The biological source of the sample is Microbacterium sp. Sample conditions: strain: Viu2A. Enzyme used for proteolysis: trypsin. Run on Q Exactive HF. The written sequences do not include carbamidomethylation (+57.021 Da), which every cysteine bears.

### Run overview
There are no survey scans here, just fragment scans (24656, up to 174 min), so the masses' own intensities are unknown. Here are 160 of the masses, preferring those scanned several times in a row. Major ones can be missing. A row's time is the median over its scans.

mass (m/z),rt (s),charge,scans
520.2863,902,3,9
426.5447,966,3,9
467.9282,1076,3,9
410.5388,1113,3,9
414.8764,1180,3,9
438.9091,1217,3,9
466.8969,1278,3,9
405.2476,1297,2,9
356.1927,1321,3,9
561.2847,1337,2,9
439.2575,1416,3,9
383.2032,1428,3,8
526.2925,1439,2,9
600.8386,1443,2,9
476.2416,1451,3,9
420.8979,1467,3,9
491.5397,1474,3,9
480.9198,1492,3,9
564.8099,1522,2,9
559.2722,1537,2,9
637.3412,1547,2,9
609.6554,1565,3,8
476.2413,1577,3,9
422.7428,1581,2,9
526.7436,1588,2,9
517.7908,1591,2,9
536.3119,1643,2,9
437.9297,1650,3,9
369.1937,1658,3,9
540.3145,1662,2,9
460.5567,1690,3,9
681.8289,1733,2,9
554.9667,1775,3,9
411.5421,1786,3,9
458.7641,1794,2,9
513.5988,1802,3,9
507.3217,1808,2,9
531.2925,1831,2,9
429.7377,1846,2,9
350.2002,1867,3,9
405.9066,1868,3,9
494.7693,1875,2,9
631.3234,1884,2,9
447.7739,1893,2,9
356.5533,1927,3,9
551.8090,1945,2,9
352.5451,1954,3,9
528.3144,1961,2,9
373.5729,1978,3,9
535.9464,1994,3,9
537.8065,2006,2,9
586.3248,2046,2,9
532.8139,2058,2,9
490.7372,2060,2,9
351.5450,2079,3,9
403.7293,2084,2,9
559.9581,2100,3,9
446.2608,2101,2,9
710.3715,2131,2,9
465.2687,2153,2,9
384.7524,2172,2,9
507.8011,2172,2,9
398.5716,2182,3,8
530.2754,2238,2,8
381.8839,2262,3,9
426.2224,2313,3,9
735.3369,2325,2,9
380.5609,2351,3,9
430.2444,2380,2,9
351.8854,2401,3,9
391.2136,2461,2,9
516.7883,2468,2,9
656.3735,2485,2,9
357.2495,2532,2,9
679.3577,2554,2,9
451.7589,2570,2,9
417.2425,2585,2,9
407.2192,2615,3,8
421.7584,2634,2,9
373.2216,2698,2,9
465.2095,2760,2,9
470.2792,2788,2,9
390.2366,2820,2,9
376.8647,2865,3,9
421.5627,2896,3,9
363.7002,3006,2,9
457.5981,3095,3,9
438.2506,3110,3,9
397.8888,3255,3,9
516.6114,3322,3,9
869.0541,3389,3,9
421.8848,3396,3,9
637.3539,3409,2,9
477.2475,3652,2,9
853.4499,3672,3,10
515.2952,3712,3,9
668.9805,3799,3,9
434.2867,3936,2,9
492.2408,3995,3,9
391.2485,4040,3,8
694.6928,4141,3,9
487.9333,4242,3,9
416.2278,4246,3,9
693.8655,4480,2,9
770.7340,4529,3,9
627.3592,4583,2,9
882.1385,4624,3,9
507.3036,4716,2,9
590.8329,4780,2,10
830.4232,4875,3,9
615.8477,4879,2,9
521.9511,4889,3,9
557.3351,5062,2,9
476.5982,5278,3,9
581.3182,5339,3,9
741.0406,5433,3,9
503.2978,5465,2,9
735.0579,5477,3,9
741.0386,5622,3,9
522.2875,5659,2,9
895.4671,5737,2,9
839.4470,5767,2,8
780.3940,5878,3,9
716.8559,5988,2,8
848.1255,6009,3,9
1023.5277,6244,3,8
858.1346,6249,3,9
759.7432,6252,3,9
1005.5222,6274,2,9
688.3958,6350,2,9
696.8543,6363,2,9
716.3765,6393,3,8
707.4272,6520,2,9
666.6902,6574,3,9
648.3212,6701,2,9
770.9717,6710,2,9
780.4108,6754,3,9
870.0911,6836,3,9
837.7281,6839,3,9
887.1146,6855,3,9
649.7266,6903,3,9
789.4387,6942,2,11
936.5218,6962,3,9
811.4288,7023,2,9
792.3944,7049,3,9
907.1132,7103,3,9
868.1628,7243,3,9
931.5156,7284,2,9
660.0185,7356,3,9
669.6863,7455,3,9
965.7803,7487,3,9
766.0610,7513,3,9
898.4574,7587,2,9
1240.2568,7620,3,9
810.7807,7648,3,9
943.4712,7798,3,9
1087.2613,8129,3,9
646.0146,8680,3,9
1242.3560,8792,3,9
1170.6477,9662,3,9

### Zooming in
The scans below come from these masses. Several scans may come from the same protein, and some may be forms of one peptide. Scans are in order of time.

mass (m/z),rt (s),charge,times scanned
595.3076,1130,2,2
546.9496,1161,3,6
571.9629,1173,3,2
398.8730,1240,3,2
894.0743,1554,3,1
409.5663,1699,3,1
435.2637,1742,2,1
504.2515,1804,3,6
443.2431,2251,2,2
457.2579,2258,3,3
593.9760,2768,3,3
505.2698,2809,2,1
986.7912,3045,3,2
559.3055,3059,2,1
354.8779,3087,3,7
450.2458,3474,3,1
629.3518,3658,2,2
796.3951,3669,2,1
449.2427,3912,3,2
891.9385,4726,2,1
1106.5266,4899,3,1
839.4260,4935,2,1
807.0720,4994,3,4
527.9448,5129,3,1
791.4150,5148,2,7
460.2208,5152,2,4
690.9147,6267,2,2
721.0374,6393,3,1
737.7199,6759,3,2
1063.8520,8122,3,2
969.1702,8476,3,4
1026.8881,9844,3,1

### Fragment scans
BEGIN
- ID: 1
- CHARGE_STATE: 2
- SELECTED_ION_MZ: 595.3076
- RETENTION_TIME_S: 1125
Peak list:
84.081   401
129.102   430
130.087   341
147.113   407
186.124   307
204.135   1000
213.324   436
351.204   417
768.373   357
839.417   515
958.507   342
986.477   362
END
Peak assignments: 147.113: y1 +K, 204.135: y2 +G, 351.204: y3 +F, 768.373: b10, 839.417: b11 +A, 986.477: b12 +F, 129.102: y1-H2O, 130.087: y1-NH3, 186.124: y2-H2O, 84.081: immonium K-NH3
Assignment: GRGPGGGTAGAFGK (confidence 90%)
Protein: Translation initiation factor IF-2 (infB, A0AAD4A005, Microbacterium maritypicum)

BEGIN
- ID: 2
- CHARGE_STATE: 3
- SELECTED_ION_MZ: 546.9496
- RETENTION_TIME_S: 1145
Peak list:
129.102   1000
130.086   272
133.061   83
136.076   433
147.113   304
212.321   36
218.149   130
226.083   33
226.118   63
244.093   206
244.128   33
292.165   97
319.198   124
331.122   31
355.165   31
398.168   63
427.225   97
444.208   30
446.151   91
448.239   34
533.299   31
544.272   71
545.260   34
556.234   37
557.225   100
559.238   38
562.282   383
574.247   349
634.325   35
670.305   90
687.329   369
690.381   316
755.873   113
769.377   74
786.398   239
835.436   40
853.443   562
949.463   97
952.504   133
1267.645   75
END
Peak assignments: 147.113: y1 +K, 218.149: y2 +A, 319.198: y3 +T, 448.239: y4 +E, 562.282: y5 +N, 690.381: y6 +K, 853.443: y7 +Y, 427.225: y7 2+, 952.504: y8 +V, 533.299: y9 2+ +L, 1267.645: y11 +SD, 634.325: y11 2+, 755.873: y13 2+ +DQ, 244.128: b2 +KD, 574.247: b5 +QSD, 687.329: b6 +L, 786.398: b7 +V, 949.463: b8 +Y, 129.102: y1-H2O, 130.086: y1-NH3, 544.272: y5-H2O, 545.260: y5-NH3, 835.436: y7-H2O, 226.118: b2-H2O, 355.165: b3-NH3, 556.234: b5-H2O, 557.225: b5-NH3, 670.305: b6-NH3, 769.377: b7-NH3, 244.093: internal DQ, 292.165: internal YK, 331.122: internal DQS, 444.208: internal QSDL, 446.151: internal DQSD, 136.076: immonium Y
Assignment: KDQSDLVYKNETAK (confidence 99%)
Protein: Protein translocase subunit SecA (secA, A0AAJ5V9M0, Microbacterium maritypicum)

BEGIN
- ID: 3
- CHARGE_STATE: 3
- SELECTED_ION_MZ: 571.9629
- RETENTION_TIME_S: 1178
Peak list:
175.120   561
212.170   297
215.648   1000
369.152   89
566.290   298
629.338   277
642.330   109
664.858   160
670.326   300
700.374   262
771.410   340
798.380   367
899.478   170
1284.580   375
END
Peak assignments: 175.120: y1 +R, 215.648: y3 2+ +RV, 664.858: y12 2+, 670.326: b6, 798.380: b7 +Q, 1284.580: b12, 629.338: y5-NH3, 700.374: y6-NH3, 771.410: y7-NH3, 899.478: y8-NH3, 369.152: b3-NH3, 642.330: a6, 566.290: precursor-NH3 3+
Assignment: NDRGQVQQAATDRVR (confidence 90%)
Protein: Protein translocase subunit SecA (secA, A0AAJ5V9M0, Microbacterium maritypicum)

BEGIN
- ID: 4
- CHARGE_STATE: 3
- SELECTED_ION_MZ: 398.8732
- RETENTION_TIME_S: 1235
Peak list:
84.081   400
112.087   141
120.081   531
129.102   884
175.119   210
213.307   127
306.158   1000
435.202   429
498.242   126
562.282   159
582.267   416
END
Peak assignments: 175.119: y1 +R, 306.158: y2 +M, 435.202: y3 +E, 582.267: y4 +F, 498.242: y7 2+ +RQE, 562.282: y8 2+ +K, 84.081: immonium K-NH3, 112.087: immonium R-NH3, 120.081: immonium F
Assignment: AKRQEFEMR (confidence 99%)
Protein: Translation initiation factor IF-2 (infB, A0AAD4A005, Microbacterium maritypicum)

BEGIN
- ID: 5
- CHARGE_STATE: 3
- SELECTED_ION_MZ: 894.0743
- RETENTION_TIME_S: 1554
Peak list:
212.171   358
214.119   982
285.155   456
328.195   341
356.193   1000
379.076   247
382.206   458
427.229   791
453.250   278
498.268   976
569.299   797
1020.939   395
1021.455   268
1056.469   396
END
Peak assignments: 1020.939: y24 2+, 1056.469: y25 2+ +A, 214.119: b3 +AAA, 285.155: b4 +A, 356.193: b5 +A, 427.229: b6 +A, 498.268: b7 +A, 569.299: b8 +A, 328.195: a5
Assignment: AAAAAAAAAGGGGGGGGGSQGSGGWCRPHGGGK (confidence 60%)
Protein: Peptidoglycan DD-metalloendopeptidase family protein (NMQ05_02825, A0ACD4B860, Microbacterium maritypicum), if the peptide is right

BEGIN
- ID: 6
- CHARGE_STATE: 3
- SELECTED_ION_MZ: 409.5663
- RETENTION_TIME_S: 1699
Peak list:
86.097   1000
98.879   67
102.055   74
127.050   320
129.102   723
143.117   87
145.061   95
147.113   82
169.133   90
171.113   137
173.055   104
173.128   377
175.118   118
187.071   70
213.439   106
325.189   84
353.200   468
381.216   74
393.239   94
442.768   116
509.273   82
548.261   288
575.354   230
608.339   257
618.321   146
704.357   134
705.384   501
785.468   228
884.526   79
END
Peak assignments: 175.118: y1 +R, 785.468: y7, 393.239: y7 2+, 884.526: y8 +V, 442.768: y8 2+, 173.055: b2 +GD, 145.061: a2, 86.097: immonium L/I
Assignment: GDAVVGSIKQPR (confidence 90%)
Protein: Transcription termination factor Rho (rho, A0A4Y4B8I8, Microbacterium maritypicum)

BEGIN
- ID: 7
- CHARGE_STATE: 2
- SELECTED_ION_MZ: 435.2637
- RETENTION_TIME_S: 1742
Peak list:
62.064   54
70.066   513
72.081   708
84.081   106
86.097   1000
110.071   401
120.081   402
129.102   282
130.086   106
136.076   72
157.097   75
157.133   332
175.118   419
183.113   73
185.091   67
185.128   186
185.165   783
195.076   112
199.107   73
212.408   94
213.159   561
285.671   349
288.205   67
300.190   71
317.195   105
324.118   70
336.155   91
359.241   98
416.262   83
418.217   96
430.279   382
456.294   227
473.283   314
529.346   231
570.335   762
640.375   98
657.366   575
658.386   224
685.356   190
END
Peak assignments: 175.118: y1 +R, 317.195: y3 +AA, 416.262: y4 +V, 473.283: y5 +G, 570.335: y6 +P, 285.671: y6 2+, 657.366: y7 +S, 213.159: b2 +VL, 300.190: b3 +S, 185.165: a2, 129.102: internal GV-CO, 157.097: internal GV, 185.091: internal SP, 70.066: immonium P, 72.081: immonium V, 86.097: immonium L/I
Assignment: VLSPGVAAR (confidence 99%)
Protein: Large extracellular alpha-helical protein (F6W70_05900, A0AAD3X449, Microbacterium maritypicum)
Looks chimeric with: NPEVAAIR, 2+, precursor 435.25. Ions: 288.205: y2, 359.241: y3, 430.279: y4, 529.346: y5, 658.386: y6

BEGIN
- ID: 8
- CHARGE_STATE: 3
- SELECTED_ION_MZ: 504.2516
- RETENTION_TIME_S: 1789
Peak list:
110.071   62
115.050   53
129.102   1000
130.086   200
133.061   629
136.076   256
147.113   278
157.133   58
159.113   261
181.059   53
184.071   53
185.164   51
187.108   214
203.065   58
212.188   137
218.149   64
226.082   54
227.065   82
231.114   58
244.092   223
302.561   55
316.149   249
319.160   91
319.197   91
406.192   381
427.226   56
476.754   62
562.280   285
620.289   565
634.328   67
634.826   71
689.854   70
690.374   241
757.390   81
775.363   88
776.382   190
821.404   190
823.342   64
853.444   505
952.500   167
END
Relative to scan 2, the neutral mass is about 128.09 Da lighter. Recurring here: that scan's y2, y3, y5, y6, y7, y7 2+, y8 and y11 2+.
Peak assignments: 147.113: y1 +K, 218.149: y2 +A, 319.197: y3 +T, 562.280: y5 +NE, 690.374: y6 +K, 853.444: y7 +Y, 427.226: y7 2+, 952.500: y8 +V, 476.754: y8 2+, 634.328: y11 2+ +SDL, 244.092: b2 +DQ, 129.102: y1-H2O, 130.086: y1-NH3, 689.854: y12-NH3 2+, 226.082: b2-H2O, 227.065: b2-NH3, 316.149: internal SDL, 136.076: immonium Y, 634.826: y11 2+ 13C
Assignment: DQSDLVYKNETAK (confidence 99%)
Protein: Protein translocase subunit SecA (secA, A0AAJ5V9M0, Microbacterium maritypicum)

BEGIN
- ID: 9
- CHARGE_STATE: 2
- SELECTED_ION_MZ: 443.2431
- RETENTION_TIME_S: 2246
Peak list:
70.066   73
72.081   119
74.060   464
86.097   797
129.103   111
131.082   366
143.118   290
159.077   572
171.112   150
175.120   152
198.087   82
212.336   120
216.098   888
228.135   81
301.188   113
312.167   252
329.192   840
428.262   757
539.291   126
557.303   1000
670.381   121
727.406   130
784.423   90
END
Peak assignments: 175.120: y1 +R, 329.192: y3 +PG, 428.262: y4 +V, 670.381: y6 +LE, 727.406: y7 +G, 784.423: y8 +G, 159.077: b2 +TG, 216.098: b3 +G, 557.303: b6 +LEV, 312.167: y3-NH3, 198.087: b3-H2O, 539.291: b6-H2O, 74.060: a1, 131.082: a2, 143.118: internal GL-CO, 171.112: internal GL, 228.135: internal GGL, 70.066: immonium P, 72.081: immonium V, 86.097: immonium L/I
Assignment: TGGLEVPGR (confidence 99%)
Protein: Large extracellular alpha-helical protein (F6W70_05900, A0AAD3X449, Microbacterium maritypicum)

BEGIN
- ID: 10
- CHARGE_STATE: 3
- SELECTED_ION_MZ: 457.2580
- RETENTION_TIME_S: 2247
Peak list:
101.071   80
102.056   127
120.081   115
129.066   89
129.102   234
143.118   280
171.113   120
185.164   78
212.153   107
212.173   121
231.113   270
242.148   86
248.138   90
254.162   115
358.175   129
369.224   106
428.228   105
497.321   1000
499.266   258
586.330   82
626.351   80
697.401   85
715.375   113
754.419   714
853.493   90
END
Peak assignments: 497.321: y4, 697.401: y6 +AE, 754.419: y7 +G, 853.493: y8 +V, 129.102: y1-H2O, 358.175: b3-NH3, 428.228: b4-H2O, 499.266: b5-H2O, 101.071: a1, 248.138: a2, 129.066: internal GA, 143.118: internal VA-CO, 171.113: internal VA, 242.148: internal VAA, 254.162: internal PR, 102.056: immonium E, 120.081: immonium F
Assignment: QFVAAVGAEPRPK (confidence 90%)
Protein: Succinyl-diaminopimelate desuccinylase (dapE, A0AAJ5V8N6, Microbacterium maritypicum)

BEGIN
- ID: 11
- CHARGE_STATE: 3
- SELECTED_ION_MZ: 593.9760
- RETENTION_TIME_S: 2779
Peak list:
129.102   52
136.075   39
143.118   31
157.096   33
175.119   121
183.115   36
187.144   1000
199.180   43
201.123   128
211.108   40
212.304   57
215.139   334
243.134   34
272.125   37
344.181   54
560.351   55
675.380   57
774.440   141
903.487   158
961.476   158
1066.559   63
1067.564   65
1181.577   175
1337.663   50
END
Peak assignments: 175.119: y1 +R, 560.351: y4 +EKK, 675.380: y5 +D, 774.440: y6 +V, 903.487: y7 +E, 1066.559: y8 +Y, 1181.577: y9 +D, 1337.663: y11 +GV, 215.139: b2 +TL, 344.181: b3 +E, 187.144: a2, 129.102: internal VG-CO, 157.096: internal VG, 243.134: internal LE, 272.125: internal GVD, 136.075: immonium Y, 1067.564: y8 13C
Assignment: TLEVGVDYEVDEKKR (confidence 99%)
Protein: Protein translocase subunit SecA (secA, A0AAJ5V9M0, Microbacterium maritypicum)

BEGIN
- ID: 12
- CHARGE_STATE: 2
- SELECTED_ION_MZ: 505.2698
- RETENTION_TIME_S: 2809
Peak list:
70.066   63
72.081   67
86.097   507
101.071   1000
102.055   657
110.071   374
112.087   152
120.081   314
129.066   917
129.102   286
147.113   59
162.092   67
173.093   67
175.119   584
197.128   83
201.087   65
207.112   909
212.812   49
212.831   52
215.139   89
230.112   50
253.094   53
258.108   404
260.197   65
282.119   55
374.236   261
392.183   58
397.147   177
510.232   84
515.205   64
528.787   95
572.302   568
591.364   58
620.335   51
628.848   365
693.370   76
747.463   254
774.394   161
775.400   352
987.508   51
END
Peak assignments: -
Assignment: unassigned

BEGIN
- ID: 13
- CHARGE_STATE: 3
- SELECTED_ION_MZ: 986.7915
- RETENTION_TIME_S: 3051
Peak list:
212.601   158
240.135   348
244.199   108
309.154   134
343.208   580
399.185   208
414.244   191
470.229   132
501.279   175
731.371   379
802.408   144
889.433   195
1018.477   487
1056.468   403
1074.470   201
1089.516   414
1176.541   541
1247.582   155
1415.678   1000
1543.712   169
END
Peak assignments: 343.208: y3 +PAR, 414.244: y4 +A, 501.279: y5 +S, 731.371: y7 +TE, 802.408: y8 +A, 889.433: y9 +S, 1018.477: y10 +E, 1089.516: y11 +A, 1176.541: y12 +S, 1247.582: y13 +A, 1415.678: y15 +PA, 1074.470: b10, 1543.712: b15, 1056.468: b10-H2O, 240.135: internal APA, 399.185: internal PTAE
Assignment: LSETQNDQSAPTAEAPAASAESATESAPAR (confidence 90%)
Protein: Transcription termination factor Rho (rho, A0A4Y4B8I8, Microbacterium maritypicum)

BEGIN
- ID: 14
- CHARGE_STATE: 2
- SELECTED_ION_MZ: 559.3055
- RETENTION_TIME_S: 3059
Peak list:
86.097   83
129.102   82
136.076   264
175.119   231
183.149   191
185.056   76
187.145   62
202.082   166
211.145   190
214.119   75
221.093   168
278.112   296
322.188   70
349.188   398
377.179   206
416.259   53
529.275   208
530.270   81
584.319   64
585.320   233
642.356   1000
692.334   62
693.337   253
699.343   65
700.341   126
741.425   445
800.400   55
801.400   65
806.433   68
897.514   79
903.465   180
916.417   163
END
Peak assignments: 175.119: y1 +R, 416.259: y4 +VAA, 642.356: y6 +PE, 741.425: y7 +V, 897.514: y9 +GV, 221.093: b2 +YG, 278.112: b3 +G, 377.179: b4 +V, 801.400: b8, 349.188: a4, 214.119: internal GGV, 136.076: immonium Y
Assignment: YGGVVPEVAAR (confidence 99%)
Protein: tRNA N6-adenosine threonylcarbamoyltransferase (tsaD, A0A4Y4B9K2, Microbacterium maritypicum)

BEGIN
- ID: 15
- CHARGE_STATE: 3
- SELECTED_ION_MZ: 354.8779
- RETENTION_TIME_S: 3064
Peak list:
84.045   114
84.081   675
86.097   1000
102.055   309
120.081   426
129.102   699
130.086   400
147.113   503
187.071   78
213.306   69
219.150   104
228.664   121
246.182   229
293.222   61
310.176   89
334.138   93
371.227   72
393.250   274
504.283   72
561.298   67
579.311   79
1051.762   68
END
Peak assignments: 147.113: y1 +K, 246.182: y2 +V, 393.250: y3 +F, 579.311: y5 +GE, 371.227: b3 +LKE, 129.102: y1-H2O, 130.086: y1-NH3, 504.283: y4-H2O, 561.298: y5-H2O, 187.071: internal GE, 334.138: internal GEF, 84.045: immonium E-H2O, 84.081: immonium K-NH3, 86.097: immonium L/I, 102.055: immonium E, 120.081: immonium F
Assignment: LKELGEFVK (confidence 99%)
Protein: Translation initiation factor IF-2 (infB, A0AAD4A005, Microbacterium maritypicum)

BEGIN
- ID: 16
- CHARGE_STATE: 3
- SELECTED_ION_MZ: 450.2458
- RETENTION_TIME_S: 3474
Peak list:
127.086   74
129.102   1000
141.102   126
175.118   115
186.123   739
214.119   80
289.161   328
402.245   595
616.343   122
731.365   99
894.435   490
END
Peak assignments: 175.118: y1 +R, 289.161: y2 +N, 402.245: y3 +L, 616.343: y5 +DV, 731.365: y6 +D, 894.435: y7 +Y, 214.119: b2 +NV, 186.123: a2
Assignment: NVLKYDDVLNR (confidence 99%)
Protein: Protein translocase subunit SecA (secA, A0AAJ5V9M0, Microbacterium maritypicum)

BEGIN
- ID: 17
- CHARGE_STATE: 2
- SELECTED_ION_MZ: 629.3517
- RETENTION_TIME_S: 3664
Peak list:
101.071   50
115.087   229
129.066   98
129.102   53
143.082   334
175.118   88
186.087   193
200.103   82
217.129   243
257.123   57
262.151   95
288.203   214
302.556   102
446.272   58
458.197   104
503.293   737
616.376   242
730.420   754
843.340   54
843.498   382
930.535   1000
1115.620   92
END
Peak assignments: 175.118: y1 +R, 262.151: y2 +S, 446.272: y4 +AL, 503.293: y5 +G, 616.376: y6 +I, 730.420: y7 +N, 843.498: y8 +L, 930.535: y9 +S, 1115.620: y11 +GQ, 143.082: b2 +AA, 200.103: b3 +G, 115.087: a2, 129.066: internal AG, 186.087: internal GQ, 257.123: internal AGQ, 101.071: immonium Q
Assignment: AAGQSLNIGALSR (confidence 99%)
Protein: GntR family transcriptional regulator (PWF71_02420, A0AAJ6AP43, Microbacterium maritypicum)

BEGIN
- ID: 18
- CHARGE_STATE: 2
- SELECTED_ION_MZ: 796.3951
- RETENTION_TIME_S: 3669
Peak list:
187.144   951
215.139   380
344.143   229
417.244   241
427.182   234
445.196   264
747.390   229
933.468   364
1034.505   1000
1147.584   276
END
Peak assignments: 417.244: y5, 747.390: y9, 933.468: y11 +AD, 1034.505: y12 +T, 1147.584: y13 +L, 215.139: b2 +TL, 445.196: b4 +DD, 427.182: b4-H2O, 187.144: a2, 344.143: internal LDD
Assignment: TLDDLTADSATAAAAGK (confidence 90%)
Protein: Extracellular solute-binding protein (PWF71_02390, A0AAJ5VC53, Microbacterium maritypicum)

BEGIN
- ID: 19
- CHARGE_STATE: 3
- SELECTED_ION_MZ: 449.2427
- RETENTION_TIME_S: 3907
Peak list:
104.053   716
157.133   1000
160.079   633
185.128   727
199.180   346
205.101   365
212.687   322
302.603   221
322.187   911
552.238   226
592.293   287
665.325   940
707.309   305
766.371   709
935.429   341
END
Peak assignments: 592.293: y4, 707.309: y5 +D, 935.429: y7 +DL, 185.128: b2 +LA, 157.133: a2
Assignment: LALIDLDCREK (confidence 90%)
Protein: Uncharacterized protein (NMQ05_06800, A0ACD4BA39, Microbacterium maritypicum)

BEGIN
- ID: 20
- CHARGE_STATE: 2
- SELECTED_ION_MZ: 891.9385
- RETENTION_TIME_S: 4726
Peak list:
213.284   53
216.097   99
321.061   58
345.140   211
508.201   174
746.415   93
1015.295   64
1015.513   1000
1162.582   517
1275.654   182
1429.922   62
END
Peak assignments: 746.415: y7, 1015.513: y10 +PGD, 1162.582: y11 +F, 1275.654: y12 +L, 216.097: b2 +TN, 345.140: b3 +E, 508.201: b4 +Y
Assignment: TNEYLFPGDVAAQTTR (confidence 90%)
Protein: RidA family protein (NMQ05_05565, A0ACD4B9K1, Microbacterium maritypicum)

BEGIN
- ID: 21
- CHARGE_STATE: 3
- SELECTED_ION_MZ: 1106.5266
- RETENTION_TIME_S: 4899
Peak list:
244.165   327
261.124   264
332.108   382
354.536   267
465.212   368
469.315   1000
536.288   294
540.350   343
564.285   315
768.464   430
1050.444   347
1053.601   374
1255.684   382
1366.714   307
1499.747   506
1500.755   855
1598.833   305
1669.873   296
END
Peak assignments: 244.165: y2 +PK, 469.315: y4 +PK, 540.350: y5 +A, 768.464: y7 +VE, 1053.601: y10 +GEV, 1255.684: y12 +TT, 1499.747: y14 +DE, 1598.833: y15 +V, 1669.873: y16 +A, 465.212: b4, 564.285: b5 +V, 1050.444: b9, 1366.714: y13-H2O, 536.288: a5, 261.124: internal PY, 332.108: internal SED, 1500.755: y14 13C
Assignment: FGPYVQENDPVSEDAAVDETTGEVVEAPKPK (confidence 90%)
Protein: DNA topoisomerase 1 (topA_1, A0A4Y4B4J7, Microbacterium maritypicum)

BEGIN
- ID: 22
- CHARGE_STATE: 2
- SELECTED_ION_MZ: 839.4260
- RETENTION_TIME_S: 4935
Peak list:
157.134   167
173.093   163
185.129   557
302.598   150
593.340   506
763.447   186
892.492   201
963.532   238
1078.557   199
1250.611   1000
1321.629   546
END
Peak assignments: 593.340: y5, 763.447: y7 +AV, 892.492: y8 +E, 963.532: y9 +A, 1078.557: y10 +D, 1250.611: y12 +GD, 1321.629: y13 +A, 185.129: b2 +AL, 157.134: a2, 173.093: internal AT
Assignment: ALATAGDDAEAVAFVTR (confidence 99%)
Protein: NADP oxidoreductase (F6W70_12680, A0AAD3X0W4, Microbacterium maritypicum)

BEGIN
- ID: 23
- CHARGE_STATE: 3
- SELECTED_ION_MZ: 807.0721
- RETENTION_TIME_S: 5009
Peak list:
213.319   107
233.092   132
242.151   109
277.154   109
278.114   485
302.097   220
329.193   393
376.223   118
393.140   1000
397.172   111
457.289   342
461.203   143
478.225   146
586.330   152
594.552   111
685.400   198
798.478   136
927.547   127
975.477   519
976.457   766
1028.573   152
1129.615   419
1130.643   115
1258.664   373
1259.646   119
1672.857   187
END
Peak assignments: 329.193: y3 +PRG, 457.289: y4 +K, 586.330: y5 +E, 685.400: y6 +V, 798.478: y7 +L, 1028.573: y9 +TE, 1129.615: y10 +T, 1258.664: y11 +E, 278.114: b2 +YN, 393.140: b3 +D, 242.151: internal IQ, 302.097: internal GDE
Assignment: YNDIQIGDEIETTELVEKPRG (confidence 99%)
Protein: Translation initiation factor IF-2 (infB, A0AAD4A005, Microbacterium maritypicum)

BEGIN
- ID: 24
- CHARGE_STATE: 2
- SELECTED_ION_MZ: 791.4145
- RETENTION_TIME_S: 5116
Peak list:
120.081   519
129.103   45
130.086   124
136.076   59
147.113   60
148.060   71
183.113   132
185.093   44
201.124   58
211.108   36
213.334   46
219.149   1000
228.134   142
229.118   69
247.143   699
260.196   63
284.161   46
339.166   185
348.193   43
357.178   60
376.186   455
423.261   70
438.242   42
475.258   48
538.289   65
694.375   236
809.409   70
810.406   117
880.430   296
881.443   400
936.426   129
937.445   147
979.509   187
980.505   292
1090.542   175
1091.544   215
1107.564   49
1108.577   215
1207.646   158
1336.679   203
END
Peak assignments: 147.113: y1 +K, 260.196: y2 +I, 423.261: y3 +Y, 538.289: y4 +D, 694.375: y6 +GV, 809.409: y7 +D, 880.430: y8 +A, 979.509: y9 +V, 1107.564: y10 +Q, 247.143: b2 +FV, 376.186: b3 +E, 475.258: b4 +V, 129.103: y1-H2O, 130.086: y1-NH3, 1090.542: y10-NH3, 219.149: a2, 348.193: a3, 201.124: internal VE-CO, 211.108: internal VE-H2O, 228.134: internal VQ, 229.118: internal VE, 339.166: internal EVQ-H2O, 357.178: internal EVQ, 120.081: immonium F, 136.076: immonium Y, 1091.544: y10-NH3 13C
Assignment: FVEVQVADGVDYIK (confidence 99%)
Protein: Amidohydrolase (DC432_14890, A0A2T7VZK8, Microbacterium testaceum)

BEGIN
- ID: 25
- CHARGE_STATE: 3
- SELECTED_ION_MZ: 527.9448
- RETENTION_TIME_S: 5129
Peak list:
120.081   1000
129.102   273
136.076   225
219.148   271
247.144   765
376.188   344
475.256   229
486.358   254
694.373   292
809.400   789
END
Same neutral mass as scan 24, in a different charge state and at about the same time. Recurring here: that scan's b2, b3, b4, y6 and y7.
Peak assignments: 694.373: y6, 809.400: y7 +D, 247.144: b2 +FV, 376.188: b3 +E, 475.256: b4 +V, 129.102: y1-H2O, 219.148: a2, 120.081: immonium F, 136.076: immonium Y
Assignment: FVEVQVADGVDYIK (confidence 90%)
Protein: Amidohydrolase (DC432_14890, A0A2T7VZK8, Microbacterium testaceum)

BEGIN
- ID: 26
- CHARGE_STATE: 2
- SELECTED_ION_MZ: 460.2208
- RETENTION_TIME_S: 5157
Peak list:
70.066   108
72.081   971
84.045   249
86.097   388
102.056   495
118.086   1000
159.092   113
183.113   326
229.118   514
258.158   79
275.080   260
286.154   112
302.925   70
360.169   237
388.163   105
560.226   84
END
Peak assignments: 118.086: y1 +V, 286.154: b2 +VW, 560.226: b5 +CGG, 229.118: y2-H2O, 258.158: a2, 275.080: internal CGG, 388.163: internal CGGI, 72.081: immonium V, 84.045: immonium E-H2O, 86.097: immonium L/I, 102.056: immonium E, 159.092: immonium W
Assignment: VWCGGIEV (confidence 90%)
Protein: Amidohydrolase (DC432_14890, A0A2T7VZK8, Microbacterium testaceum)

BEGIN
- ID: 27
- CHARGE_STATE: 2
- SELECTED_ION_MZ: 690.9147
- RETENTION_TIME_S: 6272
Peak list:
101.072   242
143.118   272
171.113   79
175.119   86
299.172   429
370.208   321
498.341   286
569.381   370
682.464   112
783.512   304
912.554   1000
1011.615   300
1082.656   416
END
Peak assignments: 175.119: y1 +R, 498.341: y4 +PLL, 569.381: y5 +A, 682.464: y6 +L, 783.512: y7 +T, 912.554: y8 +E, 1011.615: y9 +V, 1082.656: y10 +A, 171.113: b2 +GL, 299.172: b3 +Q, 370.208: b4 +A, 143.118: a2, 101.072: immonium Q
Assignment: GLQAVETLAPLLR (confidence 99%)
Protein: Dihydroorotate dehydrogenase (quinone) (pyrD, A0AAD3X5C2, Microbacterium maritypicum)

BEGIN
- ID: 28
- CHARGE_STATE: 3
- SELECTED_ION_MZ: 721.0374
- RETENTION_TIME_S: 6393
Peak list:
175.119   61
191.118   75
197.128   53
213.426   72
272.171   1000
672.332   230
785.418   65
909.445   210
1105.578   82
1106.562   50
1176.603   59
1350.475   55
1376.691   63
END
Peak assignments: 175.119: y1 +R, 272.171: y2 +P, 672.332: y6, 785.418: y7 +L, 909.445: b7, 1105.578: b9 +PV, 1176.603: b10 +A, 1376.691: b12 +EA, 191.118: a2, 197.128: internal PV
Assignment: AFYERIEPVAEALGDLDPR (confidence 90%)
Protein: EfeM/EfeO family lipoprotein (NMQ05_10435, A0ACD4B1M9, Microbacterium maritypicum)

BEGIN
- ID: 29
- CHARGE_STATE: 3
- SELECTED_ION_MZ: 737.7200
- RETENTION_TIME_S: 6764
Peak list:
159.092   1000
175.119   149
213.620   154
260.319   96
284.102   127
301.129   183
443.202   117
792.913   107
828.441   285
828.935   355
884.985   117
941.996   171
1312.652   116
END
Peak assignments: 175.119: y1 +R, 792.913: y13 2+, 941.996: y16 2+ +NIA, 443.202: b4, 301.129: internal WN, 159.092: immonium W
Assignment: AAWNIANWENVAQRLEVAR (confidence 90%)
Protein: Superoxide dismutase (NMQ05_07460, A0ACD4B9N3, Microbacterium maritypicum)

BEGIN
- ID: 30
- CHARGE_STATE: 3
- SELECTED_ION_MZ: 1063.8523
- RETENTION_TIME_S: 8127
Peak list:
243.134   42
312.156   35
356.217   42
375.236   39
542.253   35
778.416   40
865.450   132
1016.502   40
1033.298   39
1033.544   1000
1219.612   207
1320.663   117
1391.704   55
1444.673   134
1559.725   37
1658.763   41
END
Peak assignments: 375.236: y3 +SLR, 778.416: y6 +QFQ, 865.450: y7 +S, 1033.544: y9 +PA, 1219.612: y10 +W, 1320.663: y11 +T, 1391.704: y12 +A, 1016.502: y9-NH3, 312.156: b3-H2O, 542.253: b5-H2O, 243.134: internal LE
Assignment: ESLETLATYGVTTGLDM[Oxidation]ATWPASQFQSLR (confidence 90%)
Protein: Amidohydrolase (DC432_14890, A0A2T7VZK8, Microbacterium testaceum)

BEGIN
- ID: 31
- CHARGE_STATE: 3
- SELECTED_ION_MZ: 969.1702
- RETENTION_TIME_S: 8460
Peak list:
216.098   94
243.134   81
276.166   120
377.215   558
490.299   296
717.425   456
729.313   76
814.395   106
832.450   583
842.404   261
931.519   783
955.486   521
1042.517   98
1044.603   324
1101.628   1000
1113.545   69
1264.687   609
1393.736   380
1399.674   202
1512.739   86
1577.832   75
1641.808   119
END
Peak assignments: 276.166: y2 +TR, 377.215: y3 +T, 490.299: y4 +L, 717.425: y6 +QV, 832.450: y7 +D, 931.519: y8 +V, 1044.603: y9 +I, 1101.628: y10 +G, 1264.687: y11 +Y, 1393.736: y12 +E, 1577.832: y14 +AL, 729.313: b6, 842.404: b7 +I, 955.486: b8 +L, 1042.517: b9 +S, 1113.545: b10 +A, 1399.674: b13 +SQA, 1512.739: b14 +L, 1641.808: b15 +E, 216.098: internal SQ, 243.134: internal LE
Assignment: DIDRDNILSASQALEYGIVDQVLTTR (confidence 99%)
Protein: ATP-dependent Clp protease proteolytic subunit (NMQ05_07520, A0ACD4BAA0, Microbacterium maritypicum)

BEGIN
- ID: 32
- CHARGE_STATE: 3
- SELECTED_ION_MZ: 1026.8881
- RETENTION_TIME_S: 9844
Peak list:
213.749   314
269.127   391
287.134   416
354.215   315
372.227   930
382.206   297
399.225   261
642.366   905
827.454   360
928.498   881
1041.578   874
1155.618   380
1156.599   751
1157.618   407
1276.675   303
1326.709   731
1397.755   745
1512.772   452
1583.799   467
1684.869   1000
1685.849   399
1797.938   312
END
Peak assignments: 642.366: y6, 827.454: y8 +AN, 928.498: y9 +T, 1041.578: y10 +L, 1156.599: y11 +D, 1326.709: y13 +GL, 1397.755: y14 +A, 1512.772: y15 +D, 1583.799: y16 +A, 1684.869: y17 +T, 1797.938: y18 +L, 287.134: b4, 269.127: b4-H2O, 382.206: b5-H2O, 399.225: internal LDAV
Assignment: AGTGIQELLDAVLLTADAGLDLTANPNKGAR (confidence 90%)
Protein: Translation initiation factor IF-2 (infB, A0AAD4A005, Microbacterium maritypicum)

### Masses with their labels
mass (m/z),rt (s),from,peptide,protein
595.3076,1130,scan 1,GRGPGGGTAGAFGK,infB
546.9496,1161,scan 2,KDQSDLVYKNETAK,secA
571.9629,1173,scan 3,NDRGQVQQAATDRVR,secA
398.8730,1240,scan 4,AKRQEFEMR,infB
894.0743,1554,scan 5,AAAAAAAAAGGGGGGGGGSQGSGGWCRPHGGGK (uncertain),"Peptidoglycan DD-metalloendopeptidase family protein (A0ACD4B860), if the peptide is right"
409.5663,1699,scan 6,GDAVVGSIKQPR,rho
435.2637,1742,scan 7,VLSPGVAAR,Large extracellular alpha-helical protein (A0AAD3X449)
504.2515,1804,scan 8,DQSDLVYKNETAK,secA
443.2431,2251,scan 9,TGGLEVPGR,Large extracellular alpha-helical protein (A0AAD3X449)
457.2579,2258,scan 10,QFVAAVGAEPRPK,dapE
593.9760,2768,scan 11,TLEVGVDYEVDEKKR,secA
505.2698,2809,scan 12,not assigned,-
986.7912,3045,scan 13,LSETQNDQSAPTAEAPAASAESATESAPAR,rho
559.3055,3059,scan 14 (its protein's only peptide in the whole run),YGGVVPEVAAR,tsaD (rests on one peptide)
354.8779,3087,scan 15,LKELGEFVK,infB
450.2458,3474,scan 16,NVLKYDDVLNR,secA
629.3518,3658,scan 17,AAGQSLNIGALSR,GntR family transcriptional regulator (A0AAJ6AP43)
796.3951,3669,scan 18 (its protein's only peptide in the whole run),TLDDLTADSATAAAAGK,Extracellular solute-binding protein (A0AAJ5VC53) (rests on one peptide)
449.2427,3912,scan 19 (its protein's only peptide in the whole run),LALIDLDCREK,Uncharacterized protein (A0ACD4BA39) (rests on one peptide)
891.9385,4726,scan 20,TNEYLFPGDVAAQTTR,RidA family protein (A0ACD4B9K1)
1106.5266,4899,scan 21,FGPYVQENDPVSEDAAVDETTGEVVEAPKPK,DNA topoisomerase 1 (A0A4Y4B4J7)
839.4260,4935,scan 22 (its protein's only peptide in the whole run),ALATAGDDAEAVAFVTR,NADP oxidoreductase (A0AAD3X0W4) (rests on one peptide)
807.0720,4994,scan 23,YNDIQIGDEIETTELVEKPRG,infB
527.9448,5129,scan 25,FVEVQVADGVDYIK,Amidohydrolase (A0A2T7VZK8)
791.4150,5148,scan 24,FVEVQVADGVDYIK,Amidohydrolase (A0A2T7VZK8)
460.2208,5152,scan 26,VWCGGIEV,Amidohydrolase (A0A2T7VZK8)
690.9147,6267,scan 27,GLQAVETLAPLLR,pyrD
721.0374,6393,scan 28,AFYERIEPVAEALGDLDPR,EfeM/EfeO family lipoprotein (A0ACD4B1M9)
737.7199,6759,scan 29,AAWNIANWENVAQRLEVAR,Superoxide dismutase (A0ACD4B9N3)
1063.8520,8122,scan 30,ESLETLATYGVTTGLDM[Oxidation]ATWPASQFQSLR,Amidohydrolase (A0A2T7VZK8)
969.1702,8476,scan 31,DIDRDNILSASQALEYGIVDQVLTTR,ATP-dependent Clp protease proteolytic subunit (A0ACD4BAA0)
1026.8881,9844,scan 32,AGTGIQELLDAVLLTADAGLDLTANPNKGAR,infB

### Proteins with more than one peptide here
- Scans 1, 4, 15, 23 and 32: 5 peptides of Translation initiation factor IF-2 (infB, A0AAD4A005, Microbacterium maritypicum). These scans cover residues 25-33, 265-278, 291-299, 564-594 and 899-919 of its 919 residues.
- Scans 2, 3, 8, 11 and 16: 5 peptides of Protein translocase subunit SecA (secA, A0AAJ5V9M0, Microbacterium maritypicum). These scans cover residues 245-259, 403-416, 641-651 and 873-887 of its 933 residues.
- Scans 6 and 13: 2 peptides of Transcription termination factor Rho (rho, A0A4Y4B8I8, Microbacterium maritypicum). These scans cover residues 4-33 and 293-304 of its 636 residues.
- Scans 7 and 9: 2 peptides of Large extracellular alpha-helical protein (F6W70_05900, A0AAD3X449, Microbacterium maritypicum). These scans cover residues 281-289 and 411-419 of its 461 residues.
- Scans 24, 25, 26 and 30: 3 peptides of Amidohydrolase (DC432_14890, A0A2T7VZK8, Microbacterium testaceum). These scans cover residues 76-104, 147-160 and 381-388 of its 388 residues.